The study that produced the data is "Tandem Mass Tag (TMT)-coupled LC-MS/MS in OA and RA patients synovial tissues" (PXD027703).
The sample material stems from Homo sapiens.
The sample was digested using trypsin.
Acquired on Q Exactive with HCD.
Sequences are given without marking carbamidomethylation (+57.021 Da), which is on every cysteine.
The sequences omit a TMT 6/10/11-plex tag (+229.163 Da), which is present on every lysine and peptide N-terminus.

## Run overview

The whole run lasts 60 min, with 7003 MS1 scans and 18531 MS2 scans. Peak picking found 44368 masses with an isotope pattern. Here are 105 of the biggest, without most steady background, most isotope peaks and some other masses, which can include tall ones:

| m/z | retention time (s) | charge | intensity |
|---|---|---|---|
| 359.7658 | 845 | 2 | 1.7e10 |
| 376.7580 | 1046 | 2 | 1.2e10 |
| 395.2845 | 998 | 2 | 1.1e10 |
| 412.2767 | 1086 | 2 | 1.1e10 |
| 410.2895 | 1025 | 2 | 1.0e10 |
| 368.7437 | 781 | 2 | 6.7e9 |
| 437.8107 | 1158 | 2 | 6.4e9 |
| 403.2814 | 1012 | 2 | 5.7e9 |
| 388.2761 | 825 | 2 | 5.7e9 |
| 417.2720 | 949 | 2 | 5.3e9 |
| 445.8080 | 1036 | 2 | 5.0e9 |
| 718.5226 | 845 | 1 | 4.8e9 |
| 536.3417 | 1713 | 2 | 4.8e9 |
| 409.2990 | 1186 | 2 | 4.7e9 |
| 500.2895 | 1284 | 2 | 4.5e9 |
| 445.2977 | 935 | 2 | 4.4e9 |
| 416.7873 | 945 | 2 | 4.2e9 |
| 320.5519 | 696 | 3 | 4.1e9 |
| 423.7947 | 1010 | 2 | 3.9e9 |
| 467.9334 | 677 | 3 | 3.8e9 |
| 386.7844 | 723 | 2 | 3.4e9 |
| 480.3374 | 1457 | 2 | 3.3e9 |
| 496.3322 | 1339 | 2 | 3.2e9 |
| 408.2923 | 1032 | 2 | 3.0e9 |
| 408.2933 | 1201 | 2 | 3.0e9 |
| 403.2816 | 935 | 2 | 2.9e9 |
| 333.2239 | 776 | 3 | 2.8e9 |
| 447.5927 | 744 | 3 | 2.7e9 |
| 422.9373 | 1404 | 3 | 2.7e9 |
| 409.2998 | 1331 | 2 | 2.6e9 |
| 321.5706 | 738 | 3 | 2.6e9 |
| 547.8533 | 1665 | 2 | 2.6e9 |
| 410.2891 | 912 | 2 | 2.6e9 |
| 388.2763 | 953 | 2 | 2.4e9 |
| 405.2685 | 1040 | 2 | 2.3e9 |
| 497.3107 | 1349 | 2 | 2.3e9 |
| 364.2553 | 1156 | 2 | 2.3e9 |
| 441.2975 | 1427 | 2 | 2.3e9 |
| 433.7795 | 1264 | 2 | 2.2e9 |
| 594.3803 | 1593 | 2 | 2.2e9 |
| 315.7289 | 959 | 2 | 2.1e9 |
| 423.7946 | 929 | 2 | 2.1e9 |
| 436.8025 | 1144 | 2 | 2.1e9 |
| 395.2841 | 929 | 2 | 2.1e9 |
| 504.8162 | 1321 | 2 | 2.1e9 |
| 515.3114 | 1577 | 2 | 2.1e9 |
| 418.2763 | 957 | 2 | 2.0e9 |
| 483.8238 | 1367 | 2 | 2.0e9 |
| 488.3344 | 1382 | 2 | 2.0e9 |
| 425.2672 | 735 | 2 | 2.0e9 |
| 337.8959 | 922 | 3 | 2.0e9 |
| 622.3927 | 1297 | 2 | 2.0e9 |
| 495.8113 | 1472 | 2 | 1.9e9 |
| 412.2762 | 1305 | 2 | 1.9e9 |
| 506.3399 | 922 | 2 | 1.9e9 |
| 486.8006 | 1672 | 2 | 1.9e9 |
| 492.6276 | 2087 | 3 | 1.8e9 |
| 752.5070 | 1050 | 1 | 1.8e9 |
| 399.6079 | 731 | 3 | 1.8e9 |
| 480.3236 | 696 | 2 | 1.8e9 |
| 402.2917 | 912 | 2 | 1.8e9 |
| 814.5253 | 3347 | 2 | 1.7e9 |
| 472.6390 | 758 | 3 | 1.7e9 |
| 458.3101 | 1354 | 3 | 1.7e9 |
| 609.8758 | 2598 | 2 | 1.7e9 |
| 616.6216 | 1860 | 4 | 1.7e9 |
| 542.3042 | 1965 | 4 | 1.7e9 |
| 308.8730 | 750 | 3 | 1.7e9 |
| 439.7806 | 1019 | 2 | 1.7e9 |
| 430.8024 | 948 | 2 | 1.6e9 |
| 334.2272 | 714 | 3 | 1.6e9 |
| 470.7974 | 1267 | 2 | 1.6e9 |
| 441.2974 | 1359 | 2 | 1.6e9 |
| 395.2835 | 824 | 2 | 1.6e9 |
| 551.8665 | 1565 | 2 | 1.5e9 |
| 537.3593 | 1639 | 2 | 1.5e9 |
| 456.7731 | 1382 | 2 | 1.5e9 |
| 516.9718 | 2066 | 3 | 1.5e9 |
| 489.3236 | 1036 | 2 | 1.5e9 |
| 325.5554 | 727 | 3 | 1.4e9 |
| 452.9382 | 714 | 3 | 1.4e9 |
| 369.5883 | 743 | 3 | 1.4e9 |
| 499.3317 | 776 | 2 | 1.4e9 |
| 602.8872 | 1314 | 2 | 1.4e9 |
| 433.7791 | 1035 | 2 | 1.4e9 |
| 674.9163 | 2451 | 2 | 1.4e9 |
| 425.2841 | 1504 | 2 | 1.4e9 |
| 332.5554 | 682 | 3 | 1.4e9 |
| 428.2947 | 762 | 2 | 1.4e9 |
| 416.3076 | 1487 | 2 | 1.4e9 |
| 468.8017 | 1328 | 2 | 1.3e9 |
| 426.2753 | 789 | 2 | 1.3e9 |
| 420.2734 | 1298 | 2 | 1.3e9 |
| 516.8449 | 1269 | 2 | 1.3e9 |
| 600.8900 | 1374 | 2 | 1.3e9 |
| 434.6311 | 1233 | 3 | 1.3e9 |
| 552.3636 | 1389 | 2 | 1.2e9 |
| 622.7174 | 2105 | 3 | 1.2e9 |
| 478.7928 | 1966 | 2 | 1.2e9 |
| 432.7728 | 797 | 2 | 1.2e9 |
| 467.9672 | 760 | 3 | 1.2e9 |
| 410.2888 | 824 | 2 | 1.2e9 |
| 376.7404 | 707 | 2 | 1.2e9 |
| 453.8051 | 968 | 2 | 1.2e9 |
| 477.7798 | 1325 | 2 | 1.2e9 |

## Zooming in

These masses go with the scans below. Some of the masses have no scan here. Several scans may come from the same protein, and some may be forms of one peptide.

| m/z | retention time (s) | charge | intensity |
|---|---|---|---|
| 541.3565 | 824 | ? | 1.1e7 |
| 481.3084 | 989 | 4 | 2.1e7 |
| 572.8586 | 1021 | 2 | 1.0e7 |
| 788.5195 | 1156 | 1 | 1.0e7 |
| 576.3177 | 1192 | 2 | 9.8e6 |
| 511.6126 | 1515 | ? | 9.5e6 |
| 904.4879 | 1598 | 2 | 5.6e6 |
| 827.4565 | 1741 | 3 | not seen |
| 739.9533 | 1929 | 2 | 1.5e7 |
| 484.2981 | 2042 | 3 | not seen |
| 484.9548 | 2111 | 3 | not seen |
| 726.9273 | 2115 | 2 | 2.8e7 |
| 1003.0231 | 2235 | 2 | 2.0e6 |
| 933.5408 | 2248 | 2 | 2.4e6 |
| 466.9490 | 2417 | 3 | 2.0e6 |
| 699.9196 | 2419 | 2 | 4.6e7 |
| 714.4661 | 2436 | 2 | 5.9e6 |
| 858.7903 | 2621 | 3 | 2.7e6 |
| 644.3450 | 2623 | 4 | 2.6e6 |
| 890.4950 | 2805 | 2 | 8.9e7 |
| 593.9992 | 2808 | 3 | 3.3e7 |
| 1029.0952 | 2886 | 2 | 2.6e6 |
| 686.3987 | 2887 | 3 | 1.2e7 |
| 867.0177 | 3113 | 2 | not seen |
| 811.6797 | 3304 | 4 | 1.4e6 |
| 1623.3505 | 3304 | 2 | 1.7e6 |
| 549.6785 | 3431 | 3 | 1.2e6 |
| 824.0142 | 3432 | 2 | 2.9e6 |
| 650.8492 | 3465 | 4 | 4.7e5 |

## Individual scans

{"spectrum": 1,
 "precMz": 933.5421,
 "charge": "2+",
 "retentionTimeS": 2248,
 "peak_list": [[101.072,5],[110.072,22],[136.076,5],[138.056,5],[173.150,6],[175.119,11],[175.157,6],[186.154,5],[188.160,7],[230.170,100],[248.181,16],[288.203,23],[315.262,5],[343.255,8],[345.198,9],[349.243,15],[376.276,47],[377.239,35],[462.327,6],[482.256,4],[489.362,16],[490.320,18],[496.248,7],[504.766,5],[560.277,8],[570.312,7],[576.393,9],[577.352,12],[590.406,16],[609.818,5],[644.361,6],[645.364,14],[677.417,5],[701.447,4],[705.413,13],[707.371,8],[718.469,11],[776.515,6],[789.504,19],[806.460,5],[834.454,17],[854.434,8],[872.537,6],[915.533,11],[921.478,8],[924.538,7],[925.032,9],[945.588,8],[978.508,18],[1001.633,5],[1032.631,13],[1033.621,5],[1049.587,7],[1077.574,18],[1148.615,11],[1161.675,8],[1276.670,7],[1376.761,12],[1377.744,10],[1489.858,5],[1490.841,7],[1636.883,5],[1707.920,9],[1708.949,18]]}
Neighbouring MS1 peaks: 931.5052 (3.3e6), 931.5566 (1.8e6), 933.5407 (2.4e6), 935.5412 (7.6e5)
Peptide matches:
  FLSQESGVAQTLK 0.99
Identified fragments: 101.07 [imm. Q]; 230.17 [tag ion]; 349.24 [a1+]; 376.28 [y1+]; 377.24 [b1+]; 462.33 [a2+]; 489.36 [y2+]; 490.32 [b2+]; 577.35 [b3+]; 590.41 [y3+]; 645.36 [y10++]; 677.42 [a4+]; 701.45 [y4-NH3+]; 705.41 [b4+]; 718.47 [y4+]; 789.50 [y5+]; 806.46 [a5+]; 834.45 [b5+]; 921.48 [b6+]; 924.54 [precursor-H2O++]; 925.03 [precursor-NH3++]; 945.59 [y7+]; 978.51 [b7+]; 1032.63 [y8+]; 1049.59 [a8+]; 1077.57 [b8+]; 1148.62 [b9+]; 1161.68 [y9+]; 1276.67 [b10+]; 1376.76 [y11+]; 1377.74 [b11+]; 1489.86 [y12+]

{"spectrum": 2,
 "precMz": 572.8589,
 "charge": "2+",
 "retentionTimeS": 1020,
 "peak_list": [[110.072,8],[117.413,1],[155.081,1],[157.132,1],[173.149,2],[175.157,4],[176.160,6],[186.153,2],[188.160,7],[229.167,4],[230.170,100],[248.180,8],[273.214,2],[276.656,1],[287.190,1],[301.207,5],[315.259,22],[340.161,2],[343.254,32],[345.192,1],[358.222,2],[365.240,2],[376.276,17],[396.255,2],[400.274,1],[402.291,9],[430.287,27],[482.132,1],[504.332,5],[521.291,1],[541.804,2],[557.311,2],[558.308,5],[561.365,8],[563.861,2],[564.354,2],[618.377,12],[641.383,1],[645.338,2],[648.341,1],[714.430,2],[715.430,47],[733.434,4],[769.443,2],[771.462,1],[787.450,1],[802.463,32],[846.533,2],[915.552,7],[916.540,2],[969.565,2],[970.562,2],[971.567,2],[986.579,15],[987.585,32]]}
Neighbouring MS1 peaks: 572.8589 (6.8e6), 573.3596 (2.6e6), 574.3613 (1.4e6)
Peptide matches:
  LSPGGQK 0.99
Identified fragments: 155.08 [int(PG)]; 230.17 [tag ion]; 315.26 [a1+]; 340.16 [int(PGGQ)]; 343.25 [b1+]; 358.22 [y5++]; 376.28 [y1+]; 402.29 [a2+]; 430.29 [b2+]; 504.33 [y2+]; 618.38 [y4+]; 641.38 [b5+]; 715.43 [y5+]; 769.44 [b6+]; 802.46 [y6+]

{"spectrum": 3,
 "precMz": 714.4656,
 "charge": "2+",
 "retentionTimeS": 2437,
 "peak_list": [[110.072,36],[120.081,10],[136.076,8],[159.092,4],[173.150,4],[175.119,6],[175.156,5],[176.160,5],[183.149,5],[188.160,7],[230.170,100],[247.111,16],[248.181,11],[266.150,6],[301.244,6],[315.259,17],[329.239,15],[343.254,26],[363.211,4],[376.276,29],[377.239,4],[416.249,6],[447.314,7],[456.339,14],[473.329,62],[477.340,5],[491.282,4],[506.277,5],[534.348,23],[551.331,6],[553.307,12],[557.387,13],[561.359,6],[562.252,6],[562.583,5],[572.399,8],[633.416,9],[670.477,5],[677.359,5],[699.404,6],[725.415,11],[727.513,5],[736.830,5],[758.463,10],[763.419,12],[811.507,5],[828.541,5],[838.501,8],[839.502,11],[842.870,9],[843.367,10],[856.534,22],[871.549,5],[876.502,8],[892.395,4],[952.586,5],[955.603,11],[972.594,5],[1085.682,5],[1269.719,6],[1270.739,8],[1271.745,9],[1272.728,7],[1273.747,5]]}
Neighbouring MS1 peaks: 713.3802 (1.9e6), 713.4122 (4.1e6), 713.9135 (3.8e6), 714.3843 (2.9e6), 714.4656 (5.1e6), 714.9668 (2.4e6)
Peptide matches:
  ILTLGEVPK 0.99
Identified fragments: 230.17 [tag ion]; 315.26 [a1+]; 343.25 [b1+]; 376.28 [y1+]; 456.34 [b2+]; 473.33 [y2+]; 557.39 [b3+]; 572.40 [y3+]; 670.48 [b4+]; 758.46 [y5+]; 828.54 [a6+]; 856.53 [b6+]; 871.55 [y6+]; 955.60 [b7+]; 972.59 [y7+]; 1085.68 [y8+]

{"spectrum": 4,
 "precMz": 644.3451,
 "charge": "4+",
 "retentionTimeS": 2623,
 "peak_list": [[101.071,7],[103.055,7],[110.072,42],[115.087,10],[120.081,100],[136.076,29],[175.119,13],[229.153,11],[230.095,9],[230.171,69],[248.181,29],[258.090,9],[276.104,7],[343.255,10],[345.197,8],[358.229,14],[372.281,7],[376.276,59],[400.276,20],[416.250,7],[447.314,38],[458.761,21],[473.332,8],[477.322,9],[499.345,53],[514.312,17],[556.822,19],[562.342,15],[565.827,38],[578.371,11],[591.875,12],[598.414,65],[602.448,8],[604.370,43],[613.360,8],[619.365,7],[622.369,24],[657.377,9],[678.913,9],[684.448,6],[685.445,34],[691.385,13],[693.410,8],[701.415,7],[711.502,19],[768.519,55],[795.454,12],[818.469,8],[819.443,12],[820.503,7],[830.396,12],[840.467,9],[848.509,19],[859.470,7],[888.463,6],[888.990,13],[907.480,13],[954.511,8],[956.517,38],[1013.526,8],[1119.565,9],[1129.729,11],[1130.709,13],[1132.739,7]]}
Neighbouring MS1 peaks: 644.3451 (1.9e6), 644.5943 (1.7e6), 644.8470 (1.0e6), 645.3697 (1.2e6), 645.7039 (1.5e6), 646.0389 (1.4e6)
Peptide matches:
  GLVVLGFPCNQFGHQEN[Deamidated]AK 0.99
Identified fragments: 101.07 [imm. Q]; 110.07 [imm. H]; 120.08 [imm. F]; 230.10 [int(PC-CO)]; 230.17 [tag ion]; 258.09 [int(PC)]; 372.28 [a2+]; 376.28 [y1+]; 400.28 [b2+]; 447.31 [y2+]; 499.35 [b3+]; 562.34 [y3+]; 598.41 [b4+]; 691.39 [y4+]; 711.50 [b5+]; 768.52 [b6+]; 819.44 [y5+]; 830.40 [y12++]; 1013.53 [y7+]

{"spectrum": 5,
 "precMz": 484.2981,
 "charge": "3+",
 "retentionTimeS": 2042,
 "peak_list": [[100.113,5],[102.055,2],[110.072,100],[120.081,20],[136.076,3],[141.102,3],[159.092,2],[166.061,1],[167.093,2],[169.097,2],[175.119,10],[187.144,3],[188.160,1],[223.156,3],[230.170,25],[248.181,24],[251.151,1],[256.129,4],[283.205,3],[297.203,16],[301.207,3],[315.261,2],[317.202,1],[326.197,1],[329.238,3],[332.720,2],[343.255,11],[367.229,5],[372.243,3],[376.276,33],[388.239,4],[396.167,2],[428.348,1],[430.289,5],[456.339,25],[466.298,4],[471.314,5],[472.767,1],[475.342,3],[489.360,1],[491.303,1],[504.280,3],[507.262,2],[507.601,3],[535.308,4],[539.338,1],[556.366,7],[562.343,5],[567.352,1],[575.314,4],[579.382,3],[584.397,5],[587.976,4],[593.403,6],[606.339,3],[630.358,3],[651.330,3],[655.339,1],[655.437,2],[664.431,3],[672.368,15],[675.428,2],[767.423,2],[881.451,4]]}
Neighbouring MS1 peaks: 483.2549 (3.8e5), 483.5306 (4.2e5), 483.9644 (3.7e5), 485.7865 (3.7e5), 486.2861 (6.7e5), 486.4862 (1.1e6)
Peptide matches:
  LIHALPASLER picked at isotope +2 0.99
Identified fragments: 102.06 [imm. E]; 110.07 [imm. H]; 141.10 [int(PA-CO)]; 169.10 [int(PA)]; 175.12 [y1+]; 223.16 [int(IH-CO)]; 230.17 [tag ion]; 251.15 [int(IH)]; 256.13 [int(PAS)]; 297.20 [b3++]; 315.26 [a1+]; 332.72 [b4++]; 343.26 [b1+]; 428.35 [a2+]; 456.34 [b2+]; 504.28 [y4+]; 575.31 [y5+]; 593.40 [b3+]; 655.34 [y6-NH3+]; 664.43 [b4+]; 672.37 [y6+]

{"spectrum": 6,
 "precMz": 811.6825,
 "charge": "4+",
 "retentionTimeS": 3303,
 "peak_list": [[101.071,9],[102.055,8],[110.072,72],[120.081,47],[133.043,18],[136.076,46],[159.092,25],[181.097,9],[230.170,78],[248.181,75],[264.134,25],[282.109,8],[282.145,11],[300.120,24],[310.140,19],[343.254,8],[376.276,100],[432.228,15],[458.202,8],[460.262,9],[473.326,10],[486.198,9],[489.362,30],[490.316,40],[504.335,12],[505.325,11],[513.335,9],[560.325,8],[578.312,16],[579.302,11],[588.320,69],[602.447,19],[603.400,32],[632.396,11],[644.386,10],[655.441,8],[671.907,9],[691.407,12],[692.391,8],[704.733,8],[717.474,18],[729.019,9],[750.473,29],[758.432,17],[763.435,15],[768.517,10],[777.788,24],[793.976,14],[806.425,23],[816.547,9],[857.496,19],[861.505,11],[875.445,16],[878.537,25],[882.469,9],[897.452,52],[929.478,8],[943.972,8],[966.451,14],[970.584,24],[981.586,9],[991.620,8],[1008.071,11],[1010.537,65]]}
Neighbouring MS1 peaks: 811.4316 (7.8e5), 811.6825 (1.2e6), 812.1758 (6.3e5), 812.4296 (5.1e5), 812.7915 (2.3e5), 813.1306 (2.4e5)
Peptide matches:
  ETQPPDLPTTALGGCPSDWIQFLNK 0.90
Identified fragments: 101.07 [imm. Q]; 102.06 [imm. E]; 120.08 [imm. F]; 133.04 [imm. C(cam)]; 159.09 [imm. W]; 230.17 [tag ion]; 282.11 [int(PSD-H2O)]; 300.12 [int(PSD)]; 310.14 [int(PPD)]; 376.28 [y1+]; 460.26 [b2+]; 486.20 [int(PSDW)]; 490.32 [y2+]; 560.33 [a3+]; 588.32 [b3+]; 603.40 [y3+]; 750.47 [y4+]; 861.51 [y5-NH3+]; 878.54 [y5+]; 897.45 [b6+]; 991.62 [y6+]; 1010.54 [b7+]

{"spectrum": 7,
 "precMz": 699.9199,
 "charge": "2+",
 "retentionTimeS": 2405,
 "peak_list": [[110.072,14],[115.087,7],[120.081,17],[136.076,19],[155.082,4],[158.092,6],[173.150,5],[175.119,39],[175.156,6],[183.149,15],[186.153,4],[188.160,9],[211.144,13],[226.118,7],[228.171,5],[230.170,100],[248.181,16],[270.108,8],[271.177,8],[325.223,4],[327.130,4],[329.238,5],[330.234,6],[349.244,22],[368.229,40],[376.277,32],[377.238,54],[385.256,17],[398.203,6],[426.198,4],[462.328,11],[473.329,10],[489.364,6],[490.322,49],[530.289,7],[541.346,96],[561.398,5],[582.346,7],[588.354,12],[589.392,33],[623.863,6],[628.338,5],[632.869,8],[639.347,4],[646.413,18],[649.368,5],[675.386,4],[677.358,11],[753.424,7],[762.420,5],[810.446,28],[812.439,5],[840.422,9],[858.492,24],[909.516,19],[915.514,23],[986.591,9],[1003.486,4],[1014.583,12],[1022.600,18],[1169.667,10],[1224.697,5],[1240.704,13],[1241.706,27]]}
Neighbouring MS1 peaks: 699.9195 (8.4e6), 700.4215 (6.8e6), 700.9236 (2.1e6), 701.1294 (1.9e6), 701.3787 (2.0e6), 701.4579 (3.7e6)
Peptide matches:
  FLVGPDGVPLR 0.99
Identified fragments: 120.08 [imm. F]; 155.08 [int(GP)]; 158.09 [y1-NH3+]; 175.12 [y1+]; 183.15 [int(PL-CO)]; 211.14 [int(PL)]; 230.17 [tag ion]; 270.11 [int(GPD)]; 271.18 [y5++]; 327.13 [int(GPDG)]; 349.24 [a1+]; 368.23 [y3-NH3+]; 377.24 [b1+]; 385.26 [y3+]; 462.33 [a2+]; 490.32 [b2+]; 541.35 [y5+]; 561.40 [a3+]; 589.39 [b3+]; 639.35 [y6-NH3+]; 646.41 [b4+]; 753.42 [y7+]; 810.45 [y8+]; 858.49 [b6+]; 909.52 [y9+]; 915.51 [b7+]; 986.59 [a8+]; 1014.58 [b8+]; 1022.60 [y10+]

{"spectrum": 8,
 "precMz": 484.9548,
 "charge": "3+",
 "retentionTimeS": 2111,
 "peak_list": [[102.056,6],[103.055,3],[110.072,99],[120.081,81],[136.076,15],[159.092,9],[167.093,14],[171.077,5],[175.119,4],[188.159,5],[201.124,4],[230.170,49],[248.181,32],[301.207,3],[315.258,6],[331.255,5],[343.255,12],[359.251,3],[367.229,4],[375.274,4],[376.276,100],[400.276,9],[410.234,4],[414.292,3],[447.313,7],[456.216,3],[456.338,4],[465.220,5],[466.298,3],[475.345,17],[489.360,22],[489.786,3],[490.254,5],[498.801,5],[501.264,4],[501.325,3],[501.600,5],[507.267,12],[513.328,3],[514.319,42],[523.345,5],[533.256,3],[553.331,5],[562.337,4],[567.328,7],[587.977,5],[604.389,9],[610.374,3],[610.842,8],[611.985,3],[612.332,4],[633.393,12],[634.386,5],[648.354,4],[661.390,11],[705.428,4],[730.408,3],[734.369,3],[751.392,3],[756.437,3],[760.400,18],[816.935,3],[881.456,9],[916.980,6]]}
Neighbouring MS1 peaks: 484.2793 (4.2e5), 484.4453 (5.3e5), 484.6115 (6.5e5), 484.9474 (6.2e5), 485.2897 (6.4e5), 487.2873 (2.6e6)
Peptide matches:
  IGNFSTDIK 0.99
Identified fragments: 120.08 [imm. F]; 230.17 [tag ion]; 315.26 [a1+]; 343.26 [b1+]; 359.25 [y1-NH3+]; 376.28 [y1+]; 400.28 [b2+]; 489.36 [y2+]; 514.32 [b3+]; 604.39 [y3+]; 633.39 [a4+]; 661.39 [b4+]; 730.41 [b5-H2O+]

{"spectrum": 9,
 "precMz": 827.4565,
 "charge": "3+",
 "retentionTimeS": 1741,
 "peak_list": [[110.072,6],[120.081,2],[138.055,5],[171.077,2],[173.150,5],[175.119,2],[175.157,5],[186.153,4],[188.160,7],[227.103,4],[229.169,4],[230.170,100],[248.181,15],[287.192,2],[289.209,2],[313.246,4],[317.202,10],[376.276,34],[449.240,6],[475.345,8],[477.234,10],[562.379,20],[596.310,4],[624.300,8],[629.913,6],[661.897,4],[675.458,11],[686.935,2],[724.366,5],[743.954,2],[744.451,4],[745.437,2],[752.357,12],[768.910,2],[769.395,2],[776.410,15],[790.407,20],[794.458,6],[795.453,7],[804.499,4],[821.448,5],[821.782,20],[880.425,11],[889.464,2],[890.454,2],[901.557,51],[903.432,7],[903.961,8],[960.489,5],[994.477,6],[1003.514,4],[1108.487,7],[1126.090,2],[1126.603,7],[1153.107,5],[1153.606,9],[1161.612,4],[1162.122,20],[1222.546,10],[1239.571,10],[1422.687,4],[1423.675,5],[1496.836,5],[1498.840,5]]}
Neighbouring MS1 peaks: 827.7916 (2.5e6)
Peptide matches:
  SCFQQNNNKPEISVK 0.99
Identified fragments: 120.08 [imm. F]; 227.10 [int(PE)]; 230.17 [tag ion]; 289.21 [a1+]; 317.20 [b1+]; 376.28 [y1+]; 449.24 [a2+]; 475.35 [y2+]; 477.23 [b2+]; 562.38 [y3+]; 596.31 [a3+]; 624.30 [b3+]; 629.91 [y7++]; 675.46 [y4+]; 686.94 [y8++]; 724.37 [a4+]; 743.95 [y9++]; 752.36 [b4+]; 790.41 [b9++]; 804.50 [y5+]; 821.45 [precursor-H2O+++]; 821.78 [precursor-NH3+++]; 880.43 [b5+]; 901.56 [y6+]; 994.48 [b6+]; 1003.51 [b13++]; 1222.55 [b8+]

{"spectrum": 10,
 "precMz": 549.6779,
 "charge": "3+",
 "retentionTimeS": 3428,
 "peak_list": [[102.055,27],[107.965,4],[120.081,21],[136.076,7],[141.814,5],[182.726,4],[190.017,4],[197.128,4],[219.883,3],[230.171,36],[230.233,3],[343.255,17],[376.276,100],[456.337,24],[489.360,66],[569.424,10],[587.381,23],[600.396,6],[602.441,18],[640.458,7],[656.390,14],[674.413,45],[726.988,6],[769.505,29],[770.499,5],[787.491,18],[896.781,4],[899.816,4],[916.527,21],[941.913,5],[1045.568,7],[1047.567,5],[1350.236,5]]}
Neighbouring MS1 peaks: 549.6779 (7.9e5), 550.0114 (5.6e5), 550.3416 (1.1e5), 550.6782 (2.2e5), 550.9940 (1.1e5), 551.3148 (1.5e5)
Peptide matches:
  LLMSLEELIK 0.99
Identified fragments: 102.06 [imm. E]; 230.17 [tag ion]; 343.26 [b1+]; 376.28 [y1+]; 456.34 [b2+]; 489.36 [y2+]; 587.38 [b3+]; 602.44 [y3+]; 656.39 [b4-H2O+]; 674.41 [b4+]; 787.49 [b5+]; 916.53 [b6+]; 1045.57 [b7+]

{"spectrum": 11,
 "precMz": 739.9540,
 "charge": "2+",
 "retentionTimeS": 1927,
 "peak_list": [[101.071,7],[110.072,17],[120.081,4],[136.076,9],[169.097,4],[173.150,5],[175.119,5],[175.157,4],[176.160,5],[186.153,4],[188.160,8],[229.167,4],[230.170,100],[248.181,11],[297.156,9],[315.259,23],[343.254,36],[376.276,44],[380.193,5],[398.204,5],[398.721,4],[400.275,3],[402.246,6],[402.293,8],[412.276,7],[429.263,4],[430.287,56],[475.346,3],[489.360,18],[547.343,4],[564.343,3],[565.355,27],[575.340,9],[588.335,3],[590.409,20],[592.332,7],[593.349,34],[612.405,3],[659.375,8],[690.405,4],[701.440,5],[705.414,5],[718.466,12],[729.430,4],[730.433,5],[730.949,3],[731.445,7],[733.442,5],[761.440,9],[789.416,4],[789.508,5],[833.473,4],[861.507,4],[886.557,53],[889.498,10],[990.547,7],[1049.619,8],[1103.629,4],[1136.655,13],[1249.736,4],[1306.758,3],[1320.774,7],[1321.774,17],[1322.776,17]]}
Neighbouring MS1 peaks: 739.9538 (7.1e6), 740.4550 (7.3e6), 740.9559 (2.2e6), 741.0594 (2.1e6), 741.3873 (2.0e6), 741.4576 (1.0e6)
Peptide matches:
  LSYPAQTLK 0.99
Identified fragments: 101.07 [imm. Q]; 136.08 [imm. Y]; 169.10 [int(PA)]; 230.17 [tag ion]; 297.16 [int(PAQ)]; 315.26 [a1+]; 343.25 [b1+]; 376.28 [y1+]; 398.20 [int(PAQT)]; 402.29 [a2+]; 412.28 [b2-H2O+]; 430.29 [b2+]; 489.36 [y2+]; 565.36 [a3+]; 575.34 [b3-H2O+]; 590.41 [y3+]; 593.35 [b3+]; 690.41 [b4+]; 701.44 [y4-NH3+]; 718.47 [y4+]; 730.95 [precursor-H2O++]; 731.45 [precursor-NH3++]; 733.44 [a5+]; 761.44 [b5+]; 789.51 [y5+]; 861.51 [a6+]; 886.56 [y6+]; 889.50 [b6+]; 990.55 [b7+]; 1049.62 [y7+]; 1103.63 [b8+]; 1136.66 [y8+]

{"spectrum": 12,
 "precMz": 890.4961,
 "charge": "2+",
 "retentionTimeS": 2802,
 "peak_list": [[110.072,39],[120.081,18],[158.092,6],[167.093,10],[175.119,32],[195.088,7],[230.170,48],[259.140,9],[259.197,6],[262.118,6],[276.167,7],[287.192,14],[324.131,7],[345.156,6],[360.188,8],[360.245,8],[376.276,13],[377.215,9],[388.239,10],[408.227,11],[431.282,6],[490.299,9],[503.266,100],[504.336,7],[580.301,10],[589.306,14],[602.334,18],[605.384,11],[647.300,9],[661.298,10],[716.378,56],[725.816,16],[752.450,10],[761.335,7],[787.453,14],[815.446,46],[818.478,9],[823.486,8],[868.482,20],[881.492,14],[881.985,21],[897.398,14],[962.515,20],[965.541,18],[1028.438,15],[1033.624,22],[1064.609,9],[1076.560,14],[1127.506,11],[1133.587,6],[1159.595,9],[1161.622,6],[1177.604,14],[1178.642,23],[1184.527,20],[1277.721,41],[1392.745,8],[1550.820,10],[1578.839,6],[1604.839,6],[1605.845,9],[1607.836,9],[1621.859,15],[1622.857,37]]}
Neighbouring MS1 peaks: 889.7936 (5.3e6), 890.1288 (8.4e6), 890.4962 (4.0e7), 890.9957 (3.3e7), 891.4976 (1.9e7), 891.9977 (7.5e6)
Peptide matches:
  GTDVNVFNTILTTR 0.99
Identified fragments: 120.08 [imm. F]; 158.09 [y1-NH3+]; 175.12 [y1+]; 230.17 [tag ion]; 259.14 [y2-NH3+]; 259.20 [a1+]; 262.12 [int(FN)]; 276.17 [y2+]; 287.19 [b1+]; 360.19 [y3-NH3+]; 360.25 [a2+]; 377.22 [y3+]; 388.24 [b2+]; 490.30 [y4+]; 503.27 [b3+]; 602.33 [b4+]; 716.38 [b5+]; 787.45 [a6+]; 815.45 [b6+]; 818.48 [y7+]; 881.49 [precursor-H2O++]; 881.99 [precursor-NH3++]; 962.52 [b7+]; 965.54 [y8+]; 1064.61 [y9+]; 1076.56 [b8+]; 1159.60 [b9-H2O+]; 1161.62 [y10-NH3+]; 1177.60 [b9+]; 1178.64 [y10+]; 1277.72 [y11+]; 1392.75 [y12+]

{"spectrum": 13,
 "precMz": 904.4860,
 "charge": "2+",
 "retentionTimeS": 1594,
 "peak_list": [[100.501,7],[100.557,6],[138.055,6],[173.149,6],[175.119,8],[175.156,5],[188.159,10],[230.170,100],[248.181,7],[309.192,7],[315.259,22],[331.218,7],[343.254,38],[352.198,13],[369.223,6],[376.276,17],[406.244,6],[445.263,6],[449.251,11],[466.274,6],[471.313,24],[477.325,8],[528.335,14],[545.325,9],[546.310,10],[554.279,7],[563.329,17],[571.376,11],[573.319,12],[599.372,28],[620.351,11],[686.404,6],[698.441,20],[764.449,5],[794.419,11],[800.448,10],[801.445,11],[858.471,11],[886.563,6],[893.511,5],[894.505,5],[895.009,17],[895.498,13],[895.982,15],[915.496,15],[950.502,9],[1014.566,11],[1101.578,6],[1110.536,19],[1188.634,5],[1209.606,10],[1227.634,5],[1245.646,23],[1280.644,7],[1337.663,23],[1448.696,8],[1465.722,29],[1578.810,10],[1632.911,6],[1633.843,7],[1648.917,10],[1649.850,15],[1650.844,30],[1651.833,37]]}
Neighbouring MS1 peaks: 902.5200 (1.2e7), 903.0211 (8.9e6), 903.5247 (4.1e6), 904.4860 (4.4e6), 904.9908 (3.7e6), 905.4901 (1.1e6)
Peptide matches:
  LQGAVCGVSSGPPPPR 0.99
Identified fragments: 175.12 [y1+]; 230.17 [tag ion]; 315.26 [a1+]; 343.25 [b1+]; 352.20 [y3-NH3+]; 369.22 [y3+]; 449.25 [y4-NH3+]; 466.27 [y4+]; 471.31 [b2+]; 528.34 [b3+]; 563.33 [y5+]; 571.38 [a4+]; 599.37 [b4+]; 620.35 [y6+]; 698.44 [b5+]; 794.42 [y8+]; 858.47 [b6+]; 895.98 [precursor-NH3++]; 915.50 [b7+]; 950.50 [y10+]; 1014.57 [b8+]; 1110.54 [y11+]; 1188.63 [b10+]; 1209.61 [y12+]; 1227.63 [b11-H2O+]; 1245.65 [b11+]; 1280.64 [y13+]; 1337.66 [y14+]; 1448.70 [y15-NH3+]; 1465.72 [y15+]; 1633.84 [b15+]

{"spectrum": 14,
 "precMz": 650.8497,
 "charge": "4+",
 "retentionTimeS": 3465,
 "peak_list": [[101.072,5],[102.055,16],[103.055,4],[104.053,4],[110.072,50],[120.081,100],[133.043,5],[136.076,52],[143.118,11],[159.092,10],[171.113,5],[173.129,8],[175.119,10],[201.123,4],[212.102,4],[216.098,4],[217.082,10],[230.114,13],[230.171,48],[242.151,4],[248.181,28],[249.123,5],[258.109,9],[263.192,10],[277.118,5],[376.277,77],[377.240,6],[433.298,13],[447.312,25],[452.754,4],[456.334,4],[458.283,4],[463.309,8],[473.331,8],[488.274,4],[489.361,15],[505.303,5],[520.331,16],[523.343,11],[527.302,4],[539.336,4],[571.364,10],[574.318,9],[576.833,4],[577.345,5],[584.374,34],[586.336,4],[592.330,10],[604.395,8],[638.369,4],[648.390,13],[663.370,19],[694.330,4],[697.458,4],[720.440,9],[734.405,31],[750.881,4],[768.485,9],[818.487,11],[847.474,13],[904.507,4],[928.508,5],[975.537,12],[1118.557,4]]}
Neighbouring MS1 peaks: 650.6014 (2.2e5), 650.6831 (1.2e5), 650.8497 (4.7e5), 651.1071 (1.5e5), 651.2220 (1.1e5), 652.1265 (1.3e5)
Peptide matches: no peptide assigned

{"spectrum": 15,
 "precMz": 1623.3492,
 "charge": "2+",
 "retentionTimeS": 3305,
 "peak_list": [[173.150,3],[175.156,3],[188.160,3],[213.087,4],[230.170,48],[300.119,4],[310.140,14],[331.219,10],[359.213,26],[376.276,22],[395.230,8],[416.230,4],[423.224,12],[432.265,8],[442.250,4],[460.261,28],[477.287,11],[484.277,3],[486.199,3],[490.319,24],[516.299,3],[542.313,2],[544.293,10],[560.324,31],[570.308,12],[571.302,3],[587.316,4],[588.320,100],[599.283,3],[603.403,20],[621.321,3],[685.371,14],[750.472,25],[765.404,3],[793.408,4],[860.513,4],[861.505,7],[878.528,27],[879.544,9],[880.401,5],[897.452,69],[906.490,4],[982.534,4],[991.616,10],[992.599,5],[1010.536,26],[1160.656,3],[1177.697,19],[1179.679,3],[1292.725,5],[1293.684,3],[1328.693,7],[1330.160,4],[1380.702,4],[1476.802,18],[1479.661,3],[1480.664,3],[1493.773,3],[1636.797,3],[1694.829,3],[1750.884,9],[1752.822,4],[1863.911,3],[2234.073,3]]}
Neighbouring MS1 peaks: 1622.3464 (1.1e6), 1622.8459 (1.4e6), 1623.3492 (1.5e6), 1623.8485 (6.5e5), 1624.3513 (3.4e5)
Peptide matches:
  ETQPPDLPTTALGGCPSDWIQFLNK picked at isotope +2 0.99
Identified fragments: 213.09 [int(PD)]; 230.17 [tag ion]; 300.12 [int(PSD)]; 310.14 [int(PPD)]; 331.22 [a1+]; 359.21 [b1+]; 376.28 [y1+]; 423.22 [int(PPDL)]; 432.27 [a2+]; 442.25 [b2-H2O+]; 460.26 [b2+]; 484.28 [int(PTTAL)]; 486.20 [int(PSDW)]; 490.32 [y2+]; 560.32 [a3+]; 570.31 [b3-H2O+]; 588.32 [b3+]; 599.28 [int(PSDWI)]; 603.40 [y3+]; 621.32 [int(PPDLPT)]; 685.37 [b4+]; 750.47 [y4+]; 765.40 [b5-NH3+]; 861.51 [y5-NH3+]; 878.53 [y5+]; 897.45 [b6+]; 991.62 [y6+]; 1010.54 [b7+]; 1177.70 [y7+]; 1292.73 [y8+]; 1328.69 [y22++]; 1476.80 [y10+]; 1750.88 [y13+]

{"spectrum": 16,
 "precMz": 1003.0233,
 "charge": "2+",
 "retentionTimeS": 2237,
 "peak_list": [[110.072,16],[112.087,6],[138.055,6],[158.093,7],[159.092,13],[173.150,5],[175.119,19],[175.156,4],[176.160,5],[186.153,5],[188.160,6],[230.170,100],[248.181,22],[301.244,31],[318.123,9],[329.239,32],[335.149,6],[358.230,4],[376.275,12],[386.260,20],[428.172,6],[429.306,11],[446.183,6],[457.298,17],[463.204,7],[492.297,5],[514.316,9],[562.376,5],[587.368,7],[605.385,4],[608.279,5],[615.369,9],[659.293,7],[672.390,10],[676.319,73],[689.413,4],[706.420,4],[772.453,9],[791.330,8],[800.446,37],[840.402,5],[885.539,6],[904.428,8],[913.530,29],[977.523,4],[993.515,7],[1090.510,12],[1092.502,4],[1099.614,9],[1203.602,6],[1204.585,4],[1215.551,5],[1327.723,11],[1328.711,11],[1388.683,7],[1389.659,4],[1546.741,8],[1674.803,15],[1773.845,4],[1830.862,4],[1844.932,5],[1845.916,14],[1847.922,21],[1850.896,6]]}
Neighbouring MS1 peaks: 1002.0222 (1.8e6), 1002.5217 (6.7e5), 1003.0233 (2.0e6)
Peptide matches:
  VGAGTGQIWLDNVQCR picked at isotope +2 0.99
Identified fragments: 112.09 [imm. R-NH3]; 158.09 [y1-NH3+]; 159.09 [imm. W]; 175.12 [y1+]; 230.17 [tag ion]; 301.24 [a1+]; 318.12 [y2-NH3+]; 329.24 [b1+]; 335.15 [y2+]; 386.26 [b2+]; 429.31 [a3+]; 446.18 [y3-NH3+]; 457.30 [b3+]; 463.20 [y3+]; 514.32 [b4+]; 587.37 [a5+]; 615.37 [b5+]; 659.29 [y5-NH3+]; 672.39 [b6+]; 676.32 [y5+]; 772.45 [a7+]; 800.45 [b7+]; 885.54 [a8+]; 904.43 [y7+]; 913.53 [b8+]; 993.52 [precursor-NH3++]; 1090.51 [y8+]; 1099.61 [b9+]; 1203.60 [y9+]; 1327.72 [b11+]; 1388.68 [y11+]; 1546.74 [y13+]; 1674.80 [y15+]

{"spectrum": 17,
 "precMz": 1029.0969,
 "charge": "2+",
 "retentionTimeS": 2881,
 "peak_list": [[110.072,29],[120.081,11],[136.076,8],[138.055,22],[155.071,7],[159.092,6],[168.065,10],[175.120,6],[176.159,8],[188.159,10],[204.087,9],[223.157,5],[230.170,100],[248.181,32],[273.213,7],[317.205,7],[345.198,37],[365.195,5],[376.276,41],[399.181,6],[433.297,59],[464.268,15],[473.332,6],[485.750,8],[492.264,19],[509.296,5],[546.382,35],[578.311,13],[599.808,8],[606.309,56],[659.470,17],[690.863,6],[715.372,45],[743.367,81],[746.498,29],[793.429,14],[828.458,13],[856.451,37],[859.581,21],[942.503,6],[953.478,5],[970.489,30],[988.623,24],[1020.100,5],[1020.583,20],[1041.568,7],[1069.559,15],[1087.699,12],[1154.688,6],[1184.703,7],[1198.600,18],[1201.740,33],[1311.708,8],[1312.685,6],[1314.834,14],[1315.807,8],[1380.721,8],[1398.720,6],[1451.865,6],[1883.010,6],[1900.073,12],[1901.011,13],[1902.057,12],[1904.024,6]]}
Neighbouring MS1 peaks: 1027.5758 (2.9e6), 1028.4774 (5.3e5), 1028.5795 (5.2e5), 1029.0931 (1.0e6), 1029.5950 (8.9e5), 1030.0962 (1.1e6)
Peptide matches:
  DFNHINVELSLLGK 0.99
Identified fragments: 110.07 [imm. H]; 120.08 [imm. F]; 230.17 [tag ion]; 317.21 [a1+]; 345.20 [b1+]; 365.20 [int(NHI)]; 376.28 [y1+]; 433.30 [y2+]; 464.27 [a2+]; 492.26 [b2+]; 546.38 [y3+]; 578.31 [a3+]; 599.81 [b8++]; 606.31 [b3+]; 659.47 [y4+]; 690.86 [b10-H2O++]; 715.37 [a4+]; 743.37 [b4+]; 746.50 [y5+]; 828.46 [a5+]; 856.45 [b5+]; 859.58 [y6+]; 942.50 [a6+]; 953.48 [b6-NH3+]; 970.49 [b6+]; 988.62 [y7+]; 1020.10 [precursor-H2O++]; 1020.58 [precursor-NH3++]; 1041.57 [a7+]; 1069.56 [b7+]; 1087.70 [y8+]; 1184.70 [y9-NH3+]; 1198.60 [b8+]; 1201.74 [y9+]; 1314.83 [y10+]; 1380.72 [b10-H2O+]; 1398.72 [b10+]; 1451.87 [y11+]

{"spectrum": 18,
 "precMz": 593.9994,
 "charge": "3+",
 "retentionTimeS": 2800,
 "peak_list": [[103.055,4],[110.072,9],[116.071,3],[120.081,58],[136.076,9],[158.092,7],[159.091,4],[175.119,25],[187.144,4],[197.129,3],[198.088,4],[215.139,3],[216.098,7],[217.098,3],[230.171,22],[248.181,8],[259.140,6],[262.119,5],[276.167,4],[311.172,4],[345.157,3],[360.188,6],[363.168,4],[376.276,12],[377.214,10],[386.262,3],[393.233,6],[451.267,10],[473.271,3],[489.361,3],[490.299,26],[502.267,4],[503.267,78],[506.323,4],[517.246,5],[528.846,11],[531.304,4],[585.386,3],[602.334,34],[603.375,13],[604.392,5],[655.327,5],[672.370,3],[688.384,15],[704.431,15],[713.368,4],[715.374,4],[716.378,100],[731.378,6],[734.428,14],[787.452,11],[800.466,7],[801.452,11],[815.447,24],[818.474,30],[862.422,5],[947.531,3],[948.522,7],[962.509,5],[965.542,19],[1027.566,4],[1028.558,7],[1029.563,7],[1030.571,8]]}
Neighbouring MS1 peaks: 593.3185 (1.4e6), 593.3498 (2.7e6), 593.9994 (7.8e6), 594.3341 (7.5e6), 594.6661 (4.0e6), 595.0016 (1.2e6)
Same neutral mass as scan 12, in a different charge state and at about the same time. Recurring here: scan 12's b6+, b7+, y1+, y2+, y3+, y4+, y7+ and y8+.
Peptide matches:
  GTDVNVFNTILTTR 0.99
Identified fragments: 120.08 [imm. F]; 158.09 [y1-NH3+]; 175.12 [y1+]; 187.14 [int(TI-CO)]; 197.13 [int(TI-H2O)]; 198.09 [int(NT-H2O)]; 215.14 [int(TI)]; 216.10 [int(NT)]; 230.17 [tag ion]; 259.14 [y2-NH3+]; 262.12 [int(FN)]; 276.17 [y2+]; 345.16 [int(FNT-H2O)]; 360.19 [y3-NH3+]; 363.17 [int(FNT)]; 377.21 [y3+]; 473.27 [y4-NH3+]; 490.30 [y4+]; 503.27 [b3+]; 602.33 [b4+]; 688.38 [a5+]; 704.43 [y6+]; 716.38 [b5+]; 787.45 [a6+]; 800.47 [y7-H2O+]; 801.45 [y7-NH3+]; 815.45 [b6+]; 818.47 [y7+]; 947.53 [y8-H2O+]; 948.52 [y8-NH3+]; 962.51 [b7+]; 965.54 [y8+]

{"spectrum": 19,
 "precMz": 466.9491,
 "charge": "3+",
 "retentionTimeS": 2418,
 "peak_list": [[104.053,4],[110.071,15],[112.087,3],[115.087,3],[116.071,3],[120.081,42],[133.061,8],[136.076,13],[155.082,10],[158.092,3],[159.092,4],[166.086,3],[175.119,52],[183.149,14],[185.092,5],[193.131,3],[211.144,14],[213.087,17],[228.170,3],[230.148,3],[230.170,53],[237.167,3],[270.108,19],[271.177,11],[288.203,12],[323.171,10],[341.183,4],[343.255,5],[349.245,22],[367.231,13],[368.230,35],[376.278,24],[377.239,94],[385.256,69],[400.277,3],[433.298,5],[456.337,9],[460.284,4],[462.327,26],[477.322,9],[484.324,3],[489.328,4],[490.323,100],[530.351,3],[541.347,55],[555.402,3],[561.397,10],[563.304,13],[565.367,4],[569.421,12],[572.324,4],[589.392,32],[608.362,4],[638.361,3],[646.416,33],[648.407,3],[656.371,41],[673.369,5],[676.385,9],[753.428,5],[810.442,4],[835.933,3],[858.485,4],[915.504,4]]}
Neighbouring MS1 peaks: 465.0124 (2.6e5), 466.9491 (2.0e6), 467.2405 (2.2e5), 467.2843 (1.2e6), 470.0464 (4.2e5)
Same neutral mass as scan 7, in a different charge state and at about the same time. Shared peaks include scan 7's b6+, b7+, y1+, y3+, y5+, y5++, y7+ and y8+.
Peptide matches:
  FLVGPDGVPLR 0.99
Identified fragments: 112.09 [imm. R-NH3]; 120.08 [imm. F]; 155.08 [int(GP)]; 158.09 [y1-NH3+]; 175.12 [y1+]; 183.15 [int(PL-CO)]; 185.09 [int(PD-CO)]; 193.13 [y3++]; 211.14 [int(PL)]; 213.09 [int(PD)]; 230.17 [tag ion]; 270.11 [int(GPD)]; 271.18 [y5++]; 288.20 [y2+]; 349.25 [a1+]; 367.23 [int(LVGP)]; 368.23 [y3-NH3+]; 377.24 [b1+]; 385.26 [y3+]; 462.33 [a2+]; 484.32 [y4+]; 490.32 [b2+]; 541.35 [y5+]; 561.40 [a3+]; 589.39 [b3+]; 638.36 [y6-H2O+]; 646.42 [b4+]; 656.37 [y6+]; 753.43 [y7+]; 810.44 [y8+]; 858.49 [b6+]; 915.50 [b7+]

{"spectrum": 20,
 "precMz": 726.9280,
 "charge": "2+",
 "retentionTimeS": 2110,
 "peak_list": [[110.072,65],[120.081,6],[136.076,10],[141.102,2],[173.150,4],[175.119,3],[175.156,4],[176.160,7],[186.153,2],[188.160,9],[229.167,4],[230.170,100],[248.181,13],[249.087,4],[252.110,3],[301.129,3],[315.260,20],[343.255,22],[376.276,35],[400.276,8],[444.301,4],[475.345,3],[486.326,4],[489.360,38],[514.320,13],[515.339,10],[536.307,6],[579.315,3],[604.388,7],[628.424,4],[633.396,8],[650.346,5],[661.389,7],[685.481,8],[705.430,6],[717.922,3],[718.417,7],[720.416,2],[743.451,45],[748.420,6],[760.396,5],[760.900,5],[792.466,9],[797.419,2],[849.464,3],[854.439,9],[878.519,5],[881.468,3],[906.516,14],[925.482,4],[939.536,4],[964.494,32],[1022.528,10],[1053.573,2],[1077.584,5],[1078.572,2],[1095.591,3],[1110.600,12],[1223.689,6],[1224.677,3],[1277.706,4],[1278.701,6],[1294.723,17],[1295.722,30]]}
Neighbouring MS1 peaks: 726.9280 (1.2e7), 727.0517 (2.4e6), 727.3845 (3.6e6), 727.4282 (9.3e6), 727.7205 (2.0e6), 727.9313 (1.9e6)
Same neutral mass as scan 8, at another charge and at about the same time. Recurring here: scan 8's b1+, b2+, b3+, b4+, y1+, y2+ and y3+.
Peptide matches:
  IGNFSTDIK 0.99
Identified fragments: 120.08 [imm. F]; 230.17 [tag ion]; 315.26 [a1+]; 343.26 [b1+]; 376.28 [y1+]; 400.28 [b2+]; 486.33 [a3+]; 489.36 [y2+]; 514.32 [b3+]; 604.39 [y3+]; 633.40 [a4+]; 661.39 [b4+]; 705.43 [y4+]; 717.92 [precursor-H2O++]; 718.42 [precursor-NH3++]; 748.42 [b5+]; 792.47 [y5+]; 849.46 [b6+]; 939.54 [y6+]; 964.49 [b7+]; 1053.57 [y7+]; 1077.58 [b8+]; 1110.60 [y8+]
Likely interfering peptide: LTALDYHNPAGFNCK (3+), giving 444.30 [b2+]; 515.34 [b3+]; 536.31 [y2+]; 628.42 [b4+]; 650.35 [y3+]; 743.45 [b5+]; 797.42 [y4+]; 854.44 [y5+]; 906.52 [b6+]; 925.48 [y6+]; 1022.53 [y7+]

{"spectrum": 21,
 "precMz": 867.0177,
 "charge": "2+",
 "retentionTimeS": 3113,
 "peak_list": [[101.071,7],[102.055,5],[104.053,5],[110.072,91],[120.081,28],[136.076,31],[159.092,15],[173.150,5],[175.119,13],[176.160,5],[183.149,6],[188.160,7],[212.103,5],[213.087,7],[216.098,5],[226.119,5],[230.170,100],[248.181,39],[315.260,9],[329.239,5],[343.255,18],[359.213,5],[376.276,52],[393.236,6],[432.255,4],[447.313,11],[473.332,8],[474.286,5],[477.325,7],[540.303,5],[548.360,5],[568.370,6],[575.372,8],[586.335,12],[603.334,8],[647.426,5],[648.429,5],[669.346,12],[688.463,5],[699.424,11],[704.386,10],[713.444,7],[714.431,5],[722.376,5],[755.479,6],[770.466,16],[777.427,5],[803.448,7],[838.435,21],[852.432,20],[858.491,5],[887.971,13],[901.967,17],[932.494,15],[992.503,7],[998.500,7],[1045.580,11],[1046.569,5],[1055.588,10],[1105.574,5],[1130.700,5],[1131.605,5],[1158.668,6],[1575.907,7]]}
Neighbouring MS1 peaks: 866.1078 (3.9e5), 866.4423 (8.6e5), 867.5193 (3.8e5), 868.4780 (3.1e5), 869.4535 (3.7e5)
Peptide matches:
  LMETVELLQAK 0.99
Identified fragments: 101.07 [imm. Q]; 102.06 [imm. E]; 104.05 [imm. M]; 230.17 [tag ion]; 315.26 [a1+]; 343.26 [b1+]; 376.28 [y1+]; 447.31 [y2+]; 575.37 [y3+]; 603.33 [b3+]; 704.39 [b4+]; 803.45 [b5+]; 932.49 [b6+]; 1045.58 [b7+]; 1130.70 [y8+]; 1158.67 [b8+]

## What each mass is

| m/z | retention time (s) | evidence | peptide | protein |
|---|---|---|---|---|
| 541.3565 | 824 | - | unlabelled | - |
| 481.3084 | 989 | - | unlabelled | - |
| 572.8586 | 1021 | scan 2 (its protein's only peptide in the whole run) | LSPGGQK | MBOAT7 (rests on one peptide) |
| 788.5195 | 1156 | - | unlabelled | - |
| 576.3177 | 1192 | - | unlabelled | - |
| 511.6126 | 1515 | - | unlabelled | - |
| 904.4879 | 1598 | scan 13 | LQGAVCGVSSGPPPPR | MRC2 |
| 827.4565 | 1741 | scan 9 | SCFQQNNNKPEISVK | UTRN |
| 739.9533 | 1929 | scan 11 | LSYPAQTLK | MFSD10 |
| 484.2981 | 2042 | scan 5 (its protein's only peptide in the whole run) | LIHALPASLER picked at isotope +2 | FPR1 (rests on one peptide) |
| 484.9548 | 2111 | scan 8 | IGNFSTDIK | LCP1 |
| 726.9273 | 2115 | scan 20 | IGNFSTDIK | LCP1 |
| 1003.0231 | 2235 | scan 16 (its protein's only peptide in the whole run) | VGAGTGQIWLDNVQCR picked at isotope +2 | MARCO (rests on one peptide) |
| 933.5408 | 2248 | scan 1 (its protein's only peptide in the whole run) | FLSQESGVAQTLK | ARHGAP18 (rests on one peptide) |
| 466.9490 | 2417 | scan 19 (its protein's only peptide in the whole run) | FLVGPDGVPLR | GPX1 (rests on one peptide) |
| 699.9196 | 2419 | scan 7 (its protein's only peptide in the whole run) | FLVGPDGVPLR | GPX1 (rests on one peptide) |
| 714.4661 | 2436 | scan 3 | ILTLGEVPK | XPO7 |
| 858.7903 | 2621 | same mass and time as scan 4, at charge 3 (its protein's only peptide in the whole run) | GLVVLGFPCNQFGHQEN[Deamidated]AK | GPX1 (rests on one peptide) |
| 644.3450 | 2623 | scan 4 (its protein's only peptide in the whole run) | GLVVLGFPCNQFGHQEN[Deamidated]AK | GPX1 (rests on one peptide) |
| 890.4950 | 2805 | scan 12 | GTDVNVFNTILTTR | ANXA1 |
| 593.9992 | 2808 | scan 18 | GTDVNVFNTILTTR | ANXA1 |
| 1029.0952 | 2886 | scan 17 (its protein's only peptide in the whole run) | DFNHINVELSLLGK | RPL9 (rests on one peptide) |
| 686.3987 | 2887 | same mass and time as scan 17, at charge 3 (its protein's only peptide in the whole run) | DFNHINVELSLLGK | RPL9 (rests on one peptide) |
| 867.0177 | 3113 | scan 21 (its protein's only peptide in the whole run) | LMETVELLQAK | DCTN2 (rests on one peptide) |
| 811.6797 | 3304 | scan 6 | ETQPPDLPTTALGGCPSDWIQFLNK | MRC2 |
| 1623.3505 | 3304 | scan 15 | ETQPPDLPTTALGGCPSDWIQFLNK picked at isotope +2 | MRC2 |
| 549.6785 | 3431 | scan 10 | LLMSLEELIK | UTRN |
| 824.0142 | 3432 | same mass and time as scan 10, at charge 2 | LLMSLEELIK | UTRN |
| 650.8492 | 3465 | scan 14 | unlabelled | - |

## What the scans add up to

- Scans 4, 7 and 19: 2 peptides of Glutathione peroxidase 1 (GPX1, P07203). These scans cover residues 70-88 and 167-177 of its 203 residues.
- Scans 6, 13 and 15: 2 peptides of C-type mannose receptor 2 (MRC2, Q9UBG0). These scans cover residues 958-982 and 1238-1253 of its 1479 residues.
- Scans 9 and 10: 2 peptides of Utrophin (UTRN, P46939). These scans cover residues 2564-2573 and 3022-3036 of its 3433 residues.